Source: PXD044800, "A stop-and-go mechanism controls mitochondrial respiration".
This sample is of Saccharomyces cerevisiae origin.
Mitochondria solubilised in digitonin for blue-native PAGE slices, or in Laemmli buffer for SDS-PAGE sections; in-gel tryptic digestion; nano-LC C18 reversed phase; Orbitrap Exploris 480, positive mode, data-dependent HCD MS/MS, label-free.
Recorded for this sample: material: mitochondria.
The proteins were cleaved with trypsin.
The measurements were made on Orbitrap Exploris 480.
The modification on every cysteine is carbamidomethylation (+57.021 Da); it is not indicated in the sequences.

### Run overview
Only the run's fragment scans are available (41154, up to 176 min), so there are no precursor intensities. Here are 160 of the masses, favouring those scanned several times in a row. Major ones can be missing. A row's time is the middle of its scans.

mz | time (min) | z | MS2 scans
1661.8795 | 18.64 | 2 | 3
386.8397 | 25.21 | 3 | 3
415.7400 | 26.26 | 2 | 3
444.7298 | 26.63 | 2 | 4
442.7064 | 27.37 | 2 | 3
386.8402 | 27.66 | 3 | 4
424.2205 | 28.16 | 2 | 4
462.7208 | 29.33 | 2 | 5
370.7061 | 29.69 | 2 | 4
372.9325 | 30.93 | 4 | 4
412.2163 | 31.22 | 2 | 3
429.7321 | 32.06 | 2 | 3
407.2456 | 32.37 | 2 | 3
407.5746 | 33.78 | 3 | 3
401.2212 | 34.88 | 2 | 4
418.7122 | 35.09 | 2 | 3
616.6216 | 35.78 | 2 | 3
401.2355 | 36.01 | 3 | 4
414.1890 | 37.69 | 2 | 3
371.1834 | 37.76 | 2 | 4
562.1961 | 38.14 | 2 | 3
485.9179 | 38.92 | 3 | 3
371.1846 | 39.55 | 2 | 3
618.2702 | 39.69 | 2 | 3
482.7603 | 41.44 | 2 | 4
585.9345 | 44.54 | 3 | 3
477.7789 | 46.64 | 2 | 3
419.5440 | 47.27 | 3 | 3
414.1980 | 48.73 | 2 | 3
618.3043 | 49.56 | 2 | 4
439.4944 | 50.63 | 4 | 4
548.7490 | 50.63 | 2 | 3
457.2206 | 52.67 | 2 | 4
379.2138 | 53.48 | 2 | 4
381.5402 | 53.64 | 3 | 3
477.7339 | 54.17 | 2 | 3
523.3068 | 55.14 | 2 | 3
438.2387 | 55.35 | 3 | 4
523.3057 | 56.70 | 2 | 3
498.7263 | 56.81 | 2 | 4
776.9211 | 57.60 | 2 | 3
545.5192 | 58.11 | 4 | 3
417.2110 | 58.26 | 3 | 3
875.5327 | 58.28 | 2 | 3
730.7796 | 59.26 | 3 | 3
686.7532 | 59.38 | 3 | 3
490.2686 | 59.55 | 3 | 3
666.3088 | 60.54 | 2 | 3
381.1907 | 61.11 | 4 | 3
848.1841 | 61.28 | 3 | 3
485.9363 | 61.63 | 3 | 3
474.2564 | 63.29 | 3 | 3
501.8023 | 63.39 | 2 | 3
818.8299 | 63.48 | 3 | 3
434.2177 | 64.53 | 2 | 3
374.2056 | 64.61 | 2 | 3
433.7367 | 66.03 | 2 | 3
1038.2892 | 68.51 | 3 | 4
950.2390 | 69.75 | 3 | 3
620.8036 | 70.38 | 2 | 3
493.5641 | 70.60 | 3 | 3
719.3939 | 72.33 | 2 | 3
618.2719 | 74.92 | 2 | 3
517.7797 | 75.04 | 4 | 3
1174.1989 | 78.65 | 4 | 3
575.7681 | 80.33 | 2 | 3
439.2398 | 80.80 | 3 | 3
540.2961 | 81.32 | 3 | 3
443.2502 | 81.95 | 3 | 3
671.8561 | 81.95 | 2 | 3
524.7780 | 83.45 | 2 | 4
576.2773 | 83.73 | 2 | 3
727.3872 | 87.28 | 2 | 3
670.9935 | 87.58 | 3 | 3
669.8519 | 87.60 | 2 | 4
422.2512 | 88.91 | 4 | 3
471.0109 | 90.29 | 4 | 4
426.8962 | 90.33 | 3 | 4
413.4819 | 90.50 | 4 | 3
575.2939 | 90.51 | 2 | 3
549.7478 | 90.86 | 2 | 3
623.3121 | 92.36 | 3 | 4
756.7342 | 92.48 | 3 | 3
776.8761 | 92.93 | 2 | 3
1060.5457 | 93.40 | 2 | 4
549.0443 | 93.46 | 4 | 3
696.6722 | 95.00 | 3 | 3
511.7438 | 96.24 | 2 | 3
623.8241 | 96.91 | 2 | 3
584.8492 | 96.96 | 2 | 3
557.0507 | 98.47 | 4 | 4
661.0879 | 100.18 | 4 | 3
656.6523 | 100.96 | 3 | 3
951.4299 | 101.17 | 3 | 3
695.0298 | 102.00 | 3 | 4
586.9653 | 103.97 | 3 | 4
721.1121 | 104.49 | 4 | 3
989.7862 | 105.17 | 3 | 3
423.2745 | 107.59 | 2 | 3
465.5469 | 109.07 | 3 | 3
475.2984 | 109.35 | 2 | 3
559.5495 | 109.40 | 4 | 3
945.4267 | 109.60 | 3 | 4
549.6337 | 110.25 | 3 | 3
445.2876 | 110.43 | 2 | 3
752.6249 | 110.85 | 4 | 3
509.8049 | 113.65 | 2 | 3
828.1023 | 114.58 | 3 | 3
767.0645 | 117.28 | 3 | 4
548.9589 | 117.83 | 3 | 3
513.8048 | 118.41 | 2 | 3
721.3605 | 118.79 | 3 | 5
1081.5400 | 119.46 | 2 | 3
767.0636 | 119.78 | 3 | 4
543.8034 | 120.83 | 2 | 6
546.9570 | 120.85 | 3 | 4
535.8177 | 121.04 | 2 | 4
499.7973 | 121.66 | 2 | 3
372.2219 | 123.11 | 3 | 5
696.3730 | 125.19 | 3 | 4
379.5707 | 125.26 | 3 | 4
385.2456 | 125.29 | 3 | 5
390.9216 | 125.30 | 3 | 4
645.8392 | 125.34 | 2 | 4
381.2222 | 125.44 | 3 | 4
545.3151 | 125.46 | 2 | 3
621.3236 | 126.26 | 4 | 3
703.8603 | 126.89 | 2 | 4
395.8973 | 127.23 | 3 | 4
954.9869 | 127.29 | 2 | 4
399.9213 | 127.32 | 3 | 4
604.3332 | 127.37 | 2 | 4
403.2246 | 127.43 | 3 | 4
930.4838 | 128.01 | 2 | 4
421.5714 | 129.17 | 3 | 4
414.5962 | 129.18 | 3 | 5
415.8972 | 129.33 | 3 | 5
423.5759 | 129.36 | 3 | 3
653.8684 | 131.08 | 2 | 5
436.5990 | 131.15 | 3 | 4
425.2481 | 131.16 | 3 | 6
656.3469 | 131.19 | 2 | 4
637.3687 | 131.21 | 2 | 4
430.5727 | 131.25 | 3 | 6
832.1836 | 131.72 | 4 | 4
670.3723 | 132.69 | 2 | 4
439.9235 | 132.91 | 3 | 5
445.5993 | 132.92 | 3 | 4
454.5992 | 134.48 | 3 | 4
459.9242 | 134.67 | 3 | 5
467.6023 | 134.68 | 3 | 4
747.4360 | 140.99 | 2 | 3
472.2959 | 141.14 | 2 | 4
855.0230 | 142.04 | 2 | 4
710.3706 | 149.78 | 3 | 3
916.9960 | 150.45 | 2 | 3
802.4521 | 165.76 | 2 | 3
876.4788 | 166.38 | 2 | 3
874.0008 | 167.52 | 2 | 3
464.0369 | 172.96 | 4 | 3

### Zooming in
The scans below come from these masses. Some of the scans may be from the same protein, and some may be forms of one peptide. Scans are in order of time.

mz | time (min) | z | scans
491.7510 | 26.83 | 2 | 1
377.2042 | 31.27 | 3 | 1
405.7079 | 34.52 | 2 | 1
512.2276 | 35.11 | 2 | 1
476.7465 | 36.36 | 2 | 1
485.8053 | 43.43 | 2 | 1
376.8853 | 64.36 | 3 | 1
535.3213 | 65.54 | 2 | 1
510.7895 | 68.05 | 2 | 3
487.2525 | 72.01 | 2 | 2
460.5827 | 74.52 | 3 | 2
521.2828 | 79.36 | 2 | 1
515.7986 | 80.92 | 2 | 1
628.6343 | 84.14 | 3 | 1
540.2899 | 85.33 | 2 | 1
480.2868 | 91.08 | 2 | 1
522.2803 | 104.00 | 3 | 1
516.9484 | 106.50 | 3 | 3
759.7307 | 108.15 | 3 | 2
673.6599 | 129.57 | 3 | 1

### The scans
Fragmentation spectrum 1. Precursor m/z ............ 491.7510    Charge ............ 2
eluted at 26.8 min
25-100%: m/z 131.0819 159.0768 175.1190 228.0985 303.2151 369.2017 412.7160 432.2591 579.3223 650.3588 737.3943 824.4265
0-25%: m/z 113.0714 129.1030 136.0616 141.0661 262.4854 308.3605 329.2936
Sequence: GTSSAFEKR
Probability: 0.99
Source protein: Small ribosomal subunit protein uS7m (RSM7, P47150)
Peaks accounted for: 131.08 (a2); 141.07 (b2-18); 159.08 (b2); 175.12 (y1); 228.10 (b3-18); 303.22 (y2); 369.20 (y6^2); 412.72 (y7^2); 432.26 (y3); 579.32 (y4); 650.36 (y5); 737.39 (y6); 824.43 (y7)

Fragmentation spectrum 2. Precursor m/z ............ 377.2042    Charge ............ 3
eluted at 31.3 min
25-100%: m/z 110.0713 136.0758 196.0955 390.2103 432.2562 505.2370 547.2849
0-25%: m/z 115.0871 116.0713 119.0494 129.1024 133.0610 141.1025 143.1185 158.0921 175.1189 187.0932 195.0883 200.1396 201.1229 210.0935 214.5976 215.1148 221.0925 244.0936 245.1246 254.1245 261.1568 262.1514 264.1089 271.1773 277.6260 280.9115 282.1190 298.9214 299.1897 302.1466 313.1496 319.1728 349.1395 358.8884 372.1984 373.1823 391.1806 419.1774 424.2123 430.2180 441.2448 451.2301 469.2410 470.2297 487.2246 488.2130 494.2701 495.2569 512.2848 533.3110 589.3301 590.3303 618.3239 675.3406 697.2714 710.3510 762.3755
Sequence: AKAPSGLDQSR
Probability: 0.99
Source protein: Fatty acid synthase subunit beta (FAS1, P07149)
Peaks accounted for: 158.09 (y1-17); 175.12 (y1); 187.09 (y3-17^2); 200.14 (b2); 245.12 (y2-17); 262.15 (y2); 271.18 (b3); 313.15 (internal-APSG); 372.20 (y3-18); 373.18 (y3-17); 390.21 (y3); 430.22 (y8^2); 469.24 (b10-18^2); 487.22 (y4-18); 488.21 (y4-17); 494.27 (b6-18); 495.26 (b6-17); 505.24 (y4); 512.28 (b6); 618.32 (y5); 675.34 (y6); 762.38 (y7)

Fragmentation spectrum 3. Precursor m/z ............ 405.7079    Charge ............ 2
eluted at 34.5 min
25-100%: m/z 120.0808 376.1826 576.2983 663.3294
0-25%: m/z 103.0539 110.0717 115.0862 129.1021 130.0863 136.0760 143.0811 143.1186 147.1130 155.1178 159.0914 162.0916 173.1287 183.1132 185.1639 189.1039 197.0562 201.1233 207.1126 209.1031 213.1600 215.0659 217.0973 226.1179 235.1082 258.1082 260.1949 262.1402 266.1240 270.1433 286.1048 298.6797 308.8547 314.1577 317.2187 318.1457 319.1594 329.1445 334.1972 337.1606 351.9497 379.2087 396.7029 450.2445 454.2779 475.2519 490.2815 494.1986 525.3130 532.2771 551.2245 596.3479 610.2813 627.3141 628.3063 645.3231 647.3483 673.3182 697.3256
Sequence: (+27.99)-DAAAHGLK
Probability: 0.85
Source protein: Aconitate hydratase, mitochondrial (ACO1, P19414)
Peaks accounted for: 110.07 (Imm-H); 129.10 (y1-18); 130.09 (y1-17); 147.11 (y1); 197.06 (b2-18); 215.07 (b2); 258.11 (a3); 260.19 (y2); 286.10 (b3); 298.68 (y6^2); 317.22 (y3); 334.20 (y7^2); 396.70 (precursor-18^2); 454.28 (y4); 494.20 (b5); 525.31 (y5); 551.22 (b6); 596.35 (y6)

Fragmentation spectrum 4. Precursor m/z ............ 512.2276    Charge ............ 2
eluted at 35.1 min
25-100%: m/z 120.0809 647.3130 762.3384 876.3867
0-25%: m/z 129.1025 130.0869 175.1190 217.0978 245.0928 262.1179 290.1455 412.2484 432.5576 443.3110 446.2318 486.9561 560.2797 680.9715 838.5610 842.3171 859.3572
Sequence: FNDSNGVDR
Probability: 0.99
Source protein: Cytochrome B pre-mRNA-processing protein 1 (CBP1, P07252)
Peaks accounted for: 120.08 (Imm-F); 175.12 (y1); 245.09 (b2-17); 262.12 (b2); 290.15 (y2); 446.23 (y4); 560.28 (y5); 647.31 (y6); 762.34 (y7); 859.36 (y8-17); 876.39 (y8)

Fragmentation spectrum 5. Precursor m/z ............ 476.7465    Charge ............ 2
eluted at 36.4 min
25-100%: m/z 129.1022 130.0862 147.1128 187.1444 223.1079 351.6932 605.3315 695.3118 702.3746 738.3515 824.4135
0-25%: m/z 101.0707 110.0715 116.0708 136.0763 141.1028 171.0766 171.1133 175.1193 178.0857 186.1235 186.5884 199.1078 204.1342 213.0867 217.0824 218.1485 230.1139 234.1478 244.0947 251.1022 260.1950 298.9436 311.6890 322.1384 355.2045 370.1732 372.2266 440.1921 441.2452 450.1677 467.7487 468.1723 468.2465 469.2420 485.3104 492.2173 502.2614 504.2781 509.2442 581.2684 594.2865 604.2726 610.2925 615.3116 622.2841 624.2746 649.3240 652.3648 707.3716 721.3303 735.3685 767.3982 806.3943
Sequence: (+27.99)-TNSHLPAGK
Probability: 0.80
Other candidates: T(+27.99)NSHLPAGK - 0.05
Source protein: Fatty acid synthase subunit beta (FAS1, P07149)
Fragments explained for the leading candidate: 110.07 (Imm-H); 129.10 (y1-18); 130.09 (y1-17); 147.11 (y1); 186.12 (y2-18); 204.13 (y2); 244.09 (b2); 311.69 (y6^2); 355.20 (y7^2); 372.23 (y4); 450.17 (b4-18); 467.75 (precursor-18^2); 485.31 (y5); 581.27 (b5); 605.33 (y6-17); 806.39 (b8)

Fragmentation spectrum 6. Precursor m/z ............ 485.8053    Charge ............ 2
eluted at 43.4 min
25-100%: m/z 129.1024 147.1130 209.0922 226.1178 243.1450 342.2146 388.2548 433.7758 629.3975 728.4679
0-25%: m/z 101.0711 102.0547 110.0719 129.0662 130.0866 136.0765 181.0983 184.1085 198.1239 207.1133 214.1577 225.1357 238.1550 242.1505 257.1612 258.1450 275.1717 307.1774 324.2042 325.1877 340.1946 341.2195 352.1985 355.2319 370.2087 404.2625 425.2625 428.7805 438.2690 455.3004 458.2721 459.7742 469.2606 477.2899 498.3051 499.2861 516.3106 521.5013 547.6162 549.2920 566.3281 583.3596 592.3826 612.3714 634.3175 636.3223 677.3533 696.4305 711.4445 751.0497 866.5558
Sequence: NKVIQLQK
Probability: 0.99
Source protein: Cytochrome c oxidase subunit 7, mitochondrial (COX7, P10174)
Peaks accounted for: 101.07 (Imm-Q); 129.10 (y1-18); 130.09 (y1-17); 147.11 (y1); 225.14 (b2-18); 226.12 (b2-17); 242.15 (internal-IQ); 243.15 (b2); 257.16 (y2-18); 258.15 (y2-17); 275.17 (y2); 324.20 (b3-18); 325.19 (b3-17); 341.22 (internal-VIQ); 342.21 (b3); 355.23 (internal-IQL); 370.21 (internal-QLQ); 388.25 (y3); 428.78 (y7^2); 438.27 (b4-17); 455.30 (b4); 477.29 (precursor-17^2); 498.31 (y4-18); 499.29 (y4-17); 516.31 (y4); 566.33 (b5-17); 583.36 (b5); 612.37 (y5-17); 629.40 (y5); 696.43 (b6); 711.44 (y6-17); 728.47 (y6)

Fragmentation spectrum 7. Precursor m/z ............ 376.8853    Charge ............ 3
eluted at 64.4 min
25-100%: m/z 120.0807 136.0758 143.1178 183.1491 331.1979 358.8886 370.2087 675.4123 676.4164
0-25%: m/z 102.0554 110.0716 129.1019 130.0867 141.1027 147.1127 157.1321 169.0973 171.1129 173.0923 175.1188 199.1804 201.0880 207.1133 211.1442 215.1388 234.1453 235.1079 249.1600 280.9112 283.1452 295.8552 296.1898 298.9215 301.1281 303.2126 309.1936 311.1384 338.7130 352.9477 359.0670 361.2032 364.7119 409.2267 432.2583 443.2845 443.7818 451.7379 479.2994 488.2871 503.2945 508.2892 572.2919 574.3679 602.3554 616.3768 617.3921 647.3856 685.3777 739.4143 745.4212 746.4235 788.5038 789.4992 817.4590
Sequence: LLYHGTIPSK
Probability: 0.99
Source protein: rRNA methyltransferase 1, mitochondrial (MRM1, P25270)
Peaks accounted for: 110.07 (Imm-H); 129.10 (y1-18); 130.09 (y1-17); 136.08 (Imm-Y); 147.11 (y1); 199.18 (a2); 234.15 (y2); 331.20 (y3); 361.20 (y7-18^2); 370.21 (y7^2); 451.74 (y8^2); 508.29 (y9^2); 602.36 (y6); 685.38 (b6); 739.41 (y7)
Further peaks fit a co-eluting peptide: FYAELAERK, 3+, precursor 376.20. Ions: 303.21 (y2); 311.14 (b2); 432.26 (y3); 503.29 (y4); 616.38 (y5); 745.42 (y6)

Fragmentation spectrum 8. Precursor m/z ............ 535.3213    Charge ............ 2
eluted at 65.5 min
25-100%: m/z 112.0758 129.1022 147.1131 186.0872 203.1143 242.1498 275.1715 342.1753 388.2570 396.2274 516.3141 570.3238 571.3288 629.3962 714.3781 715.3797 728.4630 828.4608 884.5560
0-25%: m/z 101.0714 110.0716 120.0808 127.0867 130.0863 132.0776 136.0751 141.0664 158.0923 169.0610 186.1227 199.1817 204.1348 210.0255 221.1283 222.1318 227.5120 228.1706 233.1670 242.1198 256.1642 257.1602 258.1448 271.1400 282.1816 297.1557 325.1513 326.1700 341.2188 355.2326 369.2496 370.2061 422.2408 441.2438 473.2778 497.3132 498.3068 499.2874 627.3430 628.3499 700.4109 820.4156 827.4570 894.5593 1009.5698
Relative to scan 6, this peptide measures about 99.03 Da heavier. Recurring here: scan 6's y1, y2, y3, y4, y5 and y6. Moved by the same mass: that scan's b2 to 342.18 (b3 here), b3 to 441.24 (b4 here).
Sequence: ANK(+27.99)VIQLQK
Probability: 0.90
Source protein: Cytochrome c oxidase subunit 7, mitochondrial (COX7, P10174)
Peaks accounted for: 101.07 (Imm-Q); 129.10 (y1-18); 130.09 (y1-17); 147.11 (y1); 158.09 (a2); 169.06 (b2-17); 186.09 (b2); 221.13 (b4^2); 257.16 (y2-18); 258.14 (y2-17); 275.17 (y2); 325.15 (b3-17); 341.22 (internal-VIQ); 342.18 (b3); 355.23 (internal-IQL); 369.25 (internal-K(+27.99)VI); 370.21 (internal-NK(+27.99)V); 388.26 (y3); 441.24 (b4); 498.31 (y4-18); 499.29 (y4-17); 516.31 (y4); 629.40 (y5); 728.46 (y6); 884.56 (y7)

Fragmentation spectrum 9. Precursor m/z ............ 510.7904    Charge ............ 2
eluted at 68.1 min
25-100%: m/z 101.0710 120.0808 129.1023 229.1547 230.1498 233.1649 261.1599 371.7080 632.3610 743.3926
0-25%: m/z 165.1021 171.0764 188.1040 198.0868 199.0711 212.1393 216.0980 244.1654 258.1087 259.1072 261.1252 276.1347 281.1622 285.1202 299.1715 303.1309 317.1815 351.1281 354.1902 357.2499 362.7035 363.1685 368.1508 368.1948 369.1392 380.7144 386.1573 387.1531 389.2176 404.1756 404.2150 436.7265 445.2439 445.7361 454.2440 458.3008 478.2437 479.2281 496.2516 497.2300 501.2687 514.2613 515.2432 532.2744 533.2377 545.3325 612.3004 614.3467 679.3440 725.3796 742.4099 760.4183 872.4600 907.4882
Sequence: IFQSSTKPL
Probability: 0.99
Source protein: Cytochrome c oxidase subunit 7, mitochondrial (COX7, P10174)
Peaks accounted for: 101.07 (Imm-Q); 120.08 (Imm-F); 188.10 (internal-QS-28); 198.09 (internal-QS-18); 212.14 (internal-TK-18); 216.10 (internal-QS); 229.15 (y2); 230.15 (internal-TK); 233.16 (a2); 261.16 (b2); 276.13 (internal-FQ); 285.12 (internal-QSS-18); 299.17 (internal-STK-18); 303.13 (internal-QSS); 317.18 (internal-STK); 357.25 (y3); 363.17 (internal-FQS); 371.71 (y7-18^2); 380.71 (y7^2); 389.22 (b3); 404.18 (internal-QSST); 404.22 (internal-SSTK); 436.73 (b8-17^2); 445.24 (b8^2); 445.74 (y8-17^2); 454.24 (y8^2); 458.30 (y4); 545.33 (y5); 614.35 (y6-18); 632.36 (y6); 742.41 (y7-18); 743.39 (y7-17); 760.42 (y7); 872.46 (b8-17); 907.49 (y8)

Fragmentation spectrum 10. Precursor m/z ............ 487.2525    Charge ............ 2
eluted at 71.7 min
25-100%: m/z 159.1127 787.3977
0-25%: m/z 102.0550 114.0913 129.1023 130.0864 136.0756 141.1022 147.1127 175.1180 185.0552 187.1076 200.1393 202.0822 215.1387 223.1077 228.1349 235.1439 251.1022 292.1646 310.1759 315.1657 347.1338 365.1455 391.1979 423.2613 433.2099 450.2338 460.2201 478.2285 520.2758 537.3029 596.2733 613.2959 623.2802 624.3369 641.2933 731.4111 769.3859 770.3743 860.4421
Sequence: SVYSNLYK
Probability: 0.99
Source protein: ATP synthase subunit g, mitochondrial (ATP20, Q12233)
Peaks accounted for: 129.10 (y1-18); 130.09 (y1-17); 136.08 (Imm-Y); 147.11 (y1); 159.11 (a2); 187.11 (b2); 200.14 (internal-NL-28); 202.08 (internal-SN); 223.11 (internal-YS-28); 228.13 (internal-NL); 251.10 (internal-YS); 292.16 (y2-18); 310.18 (y2); 315.17 (internal-SNL); 347.13 (internal-YSN-18); 365.15 (internal-YSN); 391.20 (internal-NLY); 423.26 (y3); 478.23 (internal-YSNL); 520.28 (y4-17); 537.30 (y4); 624.34 (y5); 769.39 (y6-18); 770.37 (y6-17); 787.40 (y6)

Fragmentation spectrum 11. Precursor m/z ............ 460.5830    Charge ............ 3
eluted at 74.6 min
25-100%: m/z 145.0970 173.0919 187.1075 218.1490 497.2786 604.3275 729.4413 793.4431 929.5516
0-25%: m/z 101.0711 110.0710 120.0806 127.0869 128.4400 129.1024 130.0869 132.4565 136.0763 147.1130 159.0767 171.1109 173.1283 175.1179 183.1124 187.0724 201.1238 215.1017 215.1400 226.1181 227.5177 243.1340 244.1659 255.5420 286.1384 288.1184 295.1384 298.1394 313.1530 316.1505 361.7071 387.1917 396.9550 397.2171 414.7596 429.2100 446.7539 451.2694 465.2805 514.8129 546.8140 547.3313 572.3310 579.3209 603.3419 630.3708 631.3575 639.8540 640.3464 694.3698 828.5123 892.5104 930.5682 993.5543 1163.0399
Sequence: TADVTVVM(+15.99)RFPK
Probability: 0.99
Source protein: Elongation factor Tu, mitochondrial (TUF1, P02992)
Peaks accounted for: 120.08 (Imm-F); 129.10 (y1-18); 130.09 (y1-17); 145.10 (a2); 147.11 (y1); 159.08 (internal-AD-28); 173.09 (b2); 173.13 (internal-VT-28); 183.11 (internal-VT-18); 187.07 (internal-AD); 187.11 (internal-DV-28); 201.12 (internal-VT); 215.10 (internal-DV); 244.17 (y2); 286.14 (internal-ADV); 288.12 (b3); 298.14 (internal-DVT-18); 316.15 (internal-DVT); 387.19 (b4); 397.22 (y6^2); 414.76 (y7-64^2); 446.75 (y7^2); 465.28 (y8-64^2); 497.28 (y8^2); 514.81 (y9-64^2); 546.81 (y9^2); 547.33 (y4); 572.33 (y10-64^2); 604.33 (y10^2); 630.37 (y5-64); 639.85 (y11^2); 694.37 (y5); 729.44 (y6-64); 793.44 (y6); 828.51 (y7-64); 892.51 (y7); 929.55 (y8-64); 993.55 (y8)

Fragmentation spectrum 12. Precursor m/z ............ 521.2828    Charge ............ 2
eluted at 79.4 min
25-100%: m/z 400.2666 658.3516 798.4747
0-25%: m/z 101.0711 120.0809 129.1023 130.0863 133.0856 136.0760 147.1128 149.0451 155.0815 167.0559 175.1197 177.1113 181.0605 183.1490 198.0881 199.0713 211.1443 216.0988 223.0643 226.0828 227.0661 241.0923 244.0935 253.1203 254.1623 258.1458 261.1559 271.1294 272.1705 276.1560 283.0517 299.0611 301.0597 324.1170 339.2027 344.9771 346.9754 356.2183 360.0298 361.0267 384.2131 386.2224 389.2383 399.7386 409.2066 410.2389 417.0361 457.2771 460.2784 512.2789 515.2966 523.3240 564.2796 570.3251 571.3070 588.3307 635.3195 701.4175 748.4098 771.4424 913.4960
Sequence: QDPIQALEK
Probability: 0.99
Source protein: Small ribosomal subunit protein uS7m (RSM7, P47150)
Peaks accounted for: 101.07 (a1); 129.10 (y1-18); 130.09 (y1-17); 147.11 (y1); 216.10 (a2); 226.08 (b2-18); 227.07 (b2-17); 244.09 (b2); 258.15 (y2-18); 276.16 (y2); 324.12 (b3-17); 339.20 (internal-PIQ); 389.24 (y3); 399.74 (y7^2); 410.24 (internal-PIQA); 460.28 (y4); 512.28 (precursor-18^2); 523.32 (internal-PIQAL); 564.28 (b5-18); 570.33 (y5-18); 571.31 (y5-17); 588.33 (y5); 635.32 (b6-18); 701.42 (y6); 748.41 (b7-18); 798.47 (y7); 913.50 (y8)

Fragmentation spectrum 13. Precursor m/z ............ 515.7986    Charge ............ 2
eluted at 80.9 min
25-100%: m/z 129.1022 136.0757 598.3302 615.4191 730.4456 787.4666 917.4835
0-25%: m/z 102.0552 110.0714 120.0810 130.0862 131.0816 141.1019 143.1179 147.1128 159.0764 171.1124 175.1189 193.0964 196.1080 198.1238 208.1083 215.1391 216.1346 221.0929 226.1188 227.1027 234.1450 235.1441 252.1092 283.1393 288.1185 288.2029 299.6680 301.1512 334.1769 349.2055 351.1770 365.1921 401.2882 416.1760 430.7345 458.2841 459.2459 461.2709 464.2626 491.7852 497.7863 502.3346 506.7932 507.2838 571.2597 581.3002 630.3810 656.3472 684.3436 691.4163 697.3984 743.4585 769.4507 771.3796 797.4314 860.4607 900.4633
Sequence: (+27.99)-SKGDLTILR
Probability: 0.85
Source protein: Large ribosomal subunit protein bL21m (MRPL49, P40858)
Peaks accounted for: 175.12 (y1); 216.13 (a2); 226.12 (b2-18); 227.10 (b2-17); 283.14 (b3-18); 288.20 (y2); 301.15 (b3); 401.29 (y3); 416.18 (b4); 458.28 (y8^2); 502.33 (y4); 506.79 (precursor-18^2); 507.28 (precursor-17^2); 615.42 (y5); 730.45 (y6); 769.45 (y7-18); 787.47 (y7)

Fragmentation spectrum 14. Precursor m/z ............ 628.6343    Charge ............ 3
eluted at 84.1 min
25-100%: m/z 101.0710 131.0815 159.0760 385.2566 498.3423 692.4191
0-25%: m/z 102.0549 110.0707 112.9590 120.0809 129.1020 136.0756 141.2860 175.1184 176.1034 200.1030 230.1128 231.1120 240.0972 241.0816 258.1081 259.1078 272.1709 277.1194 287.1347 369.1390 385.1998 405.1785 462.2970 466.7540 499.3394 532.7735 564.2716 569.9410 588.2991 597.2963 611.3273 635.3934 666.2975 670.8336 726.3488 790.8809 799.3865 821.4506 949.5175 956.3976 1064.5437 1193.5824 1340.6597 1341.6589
Sequence: SAQEQFEDQEGHIPLR
Probability: 0.99
Source protein: Protein SOV1, mitochondrial (SOV1, Q04748)
Peaks accounted for: 101.07 (Imm-Q); 102.05 (Imm-E); 110.07 (Imm-H); 120.08 (Imm-F); 131.08 (a2); 159.08 (b2); 175.12 (y1); 200.10 (internal-AQ); 230.11 (internal-QE-28); 240.10 (internal-QE-18); 258.11 (internal-QE); 259.11 (internal-FE-18); 277.12 (internal-FE); 287.13 (b3); 385.26 (y3); 405.18 (internal-EQF); 466.75 (y8-17^2); 498.34 (y4); 532.77 (y9^2); 588.30 (y10-18^2); 597.30 (y10^2); 635.39 (y5); 670.83 (y11^2); 692.42 (y6); 726.35 (y12-17^2); 790.88 (y13-17^2); 799.39 (y13^2); 821.45 (y7); 949.52 (y8); 1064.54 (y9); 1193.58 (y10); 1340.66 (y11); 1341.66 (y11+i)

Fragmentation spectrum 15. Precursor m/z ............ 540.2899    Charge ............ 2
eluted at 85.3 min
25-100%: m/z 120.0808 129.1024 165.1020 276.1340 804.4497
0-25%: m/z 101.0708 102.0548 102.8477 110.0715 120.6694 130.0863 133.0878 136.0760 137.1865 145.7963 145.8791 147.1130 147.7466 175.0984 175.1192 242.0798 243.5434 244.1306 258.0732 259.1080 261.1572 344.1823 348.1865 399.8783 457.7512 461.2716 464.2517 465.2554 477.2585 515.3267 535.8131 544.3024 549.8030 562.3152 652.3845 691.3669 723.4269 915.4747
Sequence: FQLETLSNK
Probability: 0.99
Source protein: Cytochrome B pre-mRNA-processing protein 1 (CBP1, P07252)
Peaks accounted for: 101.07 (Imm-Q); 102.05 (Imm-E); 120.08 (Imm-F); 129.10 (y1-18); 130.09 (y1-17); 147.11 (y1); 244.13 (y2-17); 259.11 (b2-17); 261.16 (y2); 276.13 (b2); 344.18 (internal-LET); 348.19 (y3); 457.75 (y8-18^2); 461.27 (y4); 544.30 (y5-18); 562.32 (y5); 691.37 (y6); 804.45 (y7); 915.47 (b8-18)

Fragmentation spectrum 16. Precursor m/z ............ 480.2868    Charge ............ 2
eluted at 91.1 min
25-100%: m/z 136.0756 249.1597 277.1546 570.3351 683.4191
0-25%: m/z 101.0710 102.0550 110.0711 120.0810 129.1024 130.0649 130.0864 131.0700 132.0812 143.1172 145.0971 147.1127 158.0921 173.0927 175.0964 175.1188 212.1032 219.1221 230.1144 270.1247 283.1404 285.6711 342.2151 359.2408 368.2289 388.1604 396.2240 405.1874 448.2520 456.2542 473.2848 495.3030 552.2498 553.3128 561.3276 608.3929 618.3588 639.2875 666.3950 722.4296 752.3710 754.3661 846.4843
Sequence: LYIPNAIR
Probability: 0.99
Source protein: Cytochrome c oxidase subunit 7, mitochondrial (COX7, P10174)
Peaks accounted for: 136.08 (Imm-Y); 158.09 (y1-17); 175.12 (y1); 212.10 (internal-PN); 249.16 (a2); 277.15 (b2); 283.14 (internal-PNA); 285.67 (y5^2); 342.22 (y6^2); 359.24 (y3); 396.22 (internal-IPNA); 456.25 (y4-17); 473.28 (y4); 553.31 (y5-17); 570.34 (y5); 666.40 (y6-17); 683.42 (y6); 846.48 (y7)

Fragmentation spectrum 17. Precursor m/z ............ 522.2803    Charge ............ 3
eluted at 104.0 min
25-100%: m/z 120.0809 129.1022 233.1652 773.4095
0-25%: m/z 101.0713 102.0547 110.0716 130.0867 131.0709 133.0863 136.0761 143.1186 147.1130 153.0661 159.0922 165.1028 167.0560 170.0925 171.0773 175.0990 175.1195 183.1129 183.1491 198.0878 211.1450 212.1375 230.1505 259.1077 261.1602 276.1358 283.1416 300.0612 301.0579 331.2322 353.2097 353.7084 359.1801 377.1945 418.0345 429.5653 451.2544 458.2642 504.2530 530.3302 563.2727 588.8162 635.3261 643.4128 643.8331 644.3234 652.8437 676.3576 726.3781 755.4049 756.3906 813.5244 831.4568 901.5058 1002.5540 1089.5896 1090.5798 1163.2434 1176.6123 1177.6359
Against scan 9, this peptide measures about 544.25 Da heavier. The peaks in common include that scan's b2. Shifted by that mass, divided by the ion's charge: scan 9's y2 to 773.41 (y5 here), y3 to 901.51 (y6 here), y5 to 1089.59 (y8 here), y6 to 1176.61 (y9 here), y7^2 to 652.84 (y10^2 here).
Sequence: IFQSSTKPLWW(+15.99)R
Probability: 0.90
Source protein: Cytochrome c oxidase subunit 7, mitochondrial (COX7, P10174)
Peaks accounted for: 101.07 (Imm-Q); 120.08 (Imm-F); 159.09 (Imm-W); 175.12 (y1); 183.15 (internal-PL-28); 211.15 (internal-PL); 212.14 (internal-TK-18); 230.15 (internal-TK); 233.17 (a2); 261.16 (b2); 276.14 (internal-FQ); 359.18 (y2-18); 377.19 (y2); 451.25 (y6^2); 588.82 (y9^2); 643.83 (y10-18^2); 644.32 (y10-17^2); 652.84 (y10^2); 676.36 (y4); 726.38 (y11^2); 756.39 (y5-17); 773.41 (y5); 901.51 (y6); 1002.55 (b9); 1089.59 (y8); 1176.61 (y9)

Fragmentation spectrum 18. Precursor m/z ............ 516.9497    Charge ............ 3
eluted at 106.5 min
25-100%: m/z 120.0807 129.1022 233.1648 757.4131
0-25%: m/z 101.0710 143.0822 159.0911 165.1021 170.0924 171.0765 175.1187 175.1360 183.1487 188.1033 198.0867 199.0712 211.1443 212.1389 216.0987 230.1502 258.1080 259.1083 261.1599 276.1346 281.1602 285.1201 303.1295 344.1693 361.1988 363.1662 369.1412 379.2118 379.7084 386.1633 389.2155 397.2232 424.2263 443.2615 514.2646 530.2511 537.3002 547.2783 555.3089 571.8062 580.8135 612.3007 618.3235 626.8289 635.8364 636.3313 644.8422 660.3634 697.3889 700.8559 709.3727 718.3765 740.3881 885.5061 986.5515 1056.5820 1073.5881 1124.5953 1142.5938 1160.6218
Against scan 17, this peptide measures about 15.99 Da lighter. Recurring here: scan 17's b2 and y1. Shifted by that mass, divided by the ion's charge: scan 17's y2 to 361.20, y4 to 660.36, y5 to 757.41, y6 to 885.51, y6^2 to 443.26.
Sequence: IFQSSTKPLWWR
Probability: 0.99
Source protein: Cytochrome c oxidase subunit 7, mitochondrial (COX7, P10174)
Peaks accounted for: 101.07 (Imm-Q); 120.08 (Imm-F); 159.09 (Imm-W); 175.12 (y1); 183.15 (internal-PL-28); 188.10 (internal-QS-28); 198.09 (internal-QS-18); 211.14 (internal-PL); 212.14 (internal-TK-18); 216.10 (internal-QS); 230.15 (internal-TK); 233.16 (a2); 261.16 (b2); 276.13 (internal-FQ); 285.12 (internal-QSS-18); 303.13 (internal-QSS); 344.17 (y2-17); 361.20 (y2); 363.17 (internal-FQS); 379.21 (y5^2); 389.22 (b3); 397.22 (internal-PLW); 443.26 (y6^2); 530.25 (y3-17); 537.30 (y8^2); 547.28 (y3); 571.81 (y9-18^2); 580.81 (y9^2); 635.84 (y10-18^2); 636.33 (y10-17^2); 644.84 (y10^2); 660.36 (y4); 709.37 (y11-18^2); 718.38 (y11^2); 740.39 (y5-17); 757.41 (y5); 885.51 (y6); 986.55 (y7); 1073.59 (y8); 1142.59 (y9-18); 1160.62 (y9)

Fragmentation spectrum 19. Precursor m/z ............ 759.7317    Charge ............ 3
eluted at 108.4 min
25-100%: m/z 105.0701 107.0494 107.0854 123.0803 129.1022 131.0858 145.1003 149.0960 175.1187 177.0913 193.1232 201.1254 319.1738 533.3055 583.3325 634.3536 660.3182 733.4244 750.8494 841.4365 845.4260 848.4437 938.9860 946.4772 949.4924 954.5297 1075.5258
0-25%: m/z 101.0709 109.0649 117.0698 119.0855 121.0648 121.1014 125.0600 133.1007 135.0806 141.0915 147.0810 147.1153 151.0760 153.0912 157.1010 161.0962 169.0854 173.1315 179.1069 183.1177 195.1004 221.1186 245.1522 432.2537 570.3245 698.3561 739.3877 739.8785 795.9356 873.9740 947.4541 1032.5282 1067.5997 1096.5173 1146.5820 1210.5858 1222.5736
Sequence: LKQAEVGDILNM(+15.99)TDVTTLGSR
Probability: 0.99
Source protein: Large ribosomal subunit protein bL21m (MRPL49, P40858)
Peaks accounted for: 101.07 (Imm-Q); 175.12 (y1); 319.17 (y3); 432.25 (y4); 533.31 (y5); 570.32 (b5); 634.35 (y6); 733.42 (y7); 841.44 (b8); 845.43 (y16-18^2); 848.44 (y8); 949.49 (y9); 954.53 (b9); 1032.53 (y10-64); 1067.60 (b10); 1096.52 (y10); 1210.59 (y11)

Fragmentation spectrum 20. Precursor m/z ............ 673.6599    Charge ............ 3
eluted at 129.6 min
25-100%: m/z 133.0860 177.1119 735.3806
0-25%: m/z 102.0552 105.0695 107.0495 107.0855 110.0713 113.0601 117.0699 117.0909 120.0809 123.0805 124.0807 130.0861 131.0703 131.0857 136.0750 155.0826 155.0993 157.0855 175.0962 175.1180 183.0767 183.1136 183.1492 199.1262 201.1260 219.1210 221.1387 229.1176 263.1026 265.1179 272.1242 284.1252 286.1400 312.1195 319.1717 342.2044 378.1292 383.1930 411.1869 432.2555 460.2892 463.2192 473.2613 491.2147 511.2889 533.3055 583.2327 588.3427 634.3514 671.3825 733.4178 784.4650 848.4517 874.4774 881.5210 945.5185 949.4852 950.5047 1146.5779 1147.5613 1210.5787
Compared with scan 19, the neutral mass is about 258.22 Da lighter. Shared peaks include that scan's y3, y4, y5, y6, y7, y8, y9 and y11. Shifted by that mass: scan 19's b8 to 583.23 (b6 here).
Sequence: (-17.03)-QAEVGDILNM(+15.99)TDVTTLGSR
Probability: 0.99
Source protein: Large ribosomal subunit protein bL21m (MRPL49, P40858)
Peaks accounted for: 102.06 (Imm-E); 155.08 (a2); 175.12 (y1); 183.08 (b2); 284.13 (a3); 312.12 (b3); 319.17 (y3); 383.19 (a4); 411.19 (b4); 432.26 (y4); 533.31 (y5); 583.23 (b6); 634.35 (y6); 733.42 (y7); 848.45 (y8); 949.49 (y9); 1146.58 (y11-64); 1210.58 (y11)

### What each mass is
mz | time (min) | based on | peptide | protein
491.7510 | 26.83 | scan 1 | GTSSAFEKR | RSM7
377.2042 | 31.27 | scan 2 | AKAPSGLDQSR | FAS1
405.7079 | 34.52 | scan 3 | (+27.99)-DAAAHGLK | ACO1
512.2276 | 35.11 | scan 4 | FNDSNGVDR | CBP1
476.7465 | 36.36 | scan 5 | (+27.99)-TNSHLPAGK (site uncertain) | FAS1
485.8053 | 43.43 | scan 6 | NKVIQLQK | COX7
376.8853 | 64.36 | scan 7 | LLYHGTIPSK | MRM1
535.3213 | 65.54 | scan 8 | ANK(+27.99)VIQLQK | COX7
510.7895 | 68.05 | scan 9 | IFQSSTKPL | COX7
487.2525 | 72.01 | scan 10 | SVYSNLYK | ATP20
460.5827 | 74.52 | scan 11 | TADVTVVM(+15.99)RFPK | TUF1
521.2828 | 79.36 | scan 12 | QDPIQALEK | RSM7
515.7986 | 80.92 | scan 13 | (+27.99)-SKGDLTILR | MRPL49
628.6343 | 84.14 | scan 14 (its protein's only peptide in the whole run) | SAQEQFEDQEGHIPLR | SOV1 (rests on one peptide)
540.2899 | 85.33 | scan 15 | FQLETLSNK | CBP1
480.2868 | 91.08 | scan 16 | LYIPNAIR | COX7
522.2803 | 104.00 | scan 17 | IFQSSTKPLWW(+15.99)R | COX7
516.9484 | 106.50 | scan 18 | IFQSSTKPLWWR | COX7
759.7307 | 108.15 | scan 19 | LKQAEVGDILNM(+15.99)TDVTTLGSR | MRPL49
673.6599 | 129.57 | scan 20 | (-17.03)-QAEVGDILNM(+15.99)TDVTTLGSR | MRPL49

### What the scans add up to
- Scans 1 and 12: 2 peptides of Small ribosomal subunit protein uS7m (RSM7, P47150). These scans cover residues 147-155 and 222-230 of its 247 residues.
- Scans 2 and 5: 2 peptides of Fatty acid synthase subunit beta (FAS1, P07149). These scans cover residues 356-364 and 396-406 of its 2051 residues.
- Scans 4 and 15: 2 peptides of Cytochrome B pre-mRNA-processing protein 1 (CBP1, P07252). These scans cover residues 226-234 and 400-408 of its 654 residues.
- Scans 6, 8, 9, 16, 17 and 18: 5 peptides of Cytochrome c oxidase subunit 7, mitochondrial (COX7, P10174). These scans cover residues 2-22 and 46-53 of its 60 residues.
- Scans 13, 19 and 20: 3 peptides of Large ribosomal subunit protein bL21m (MRPL49, P40858). These scans cover residues 80-100 and 146-154 of its 161 residues.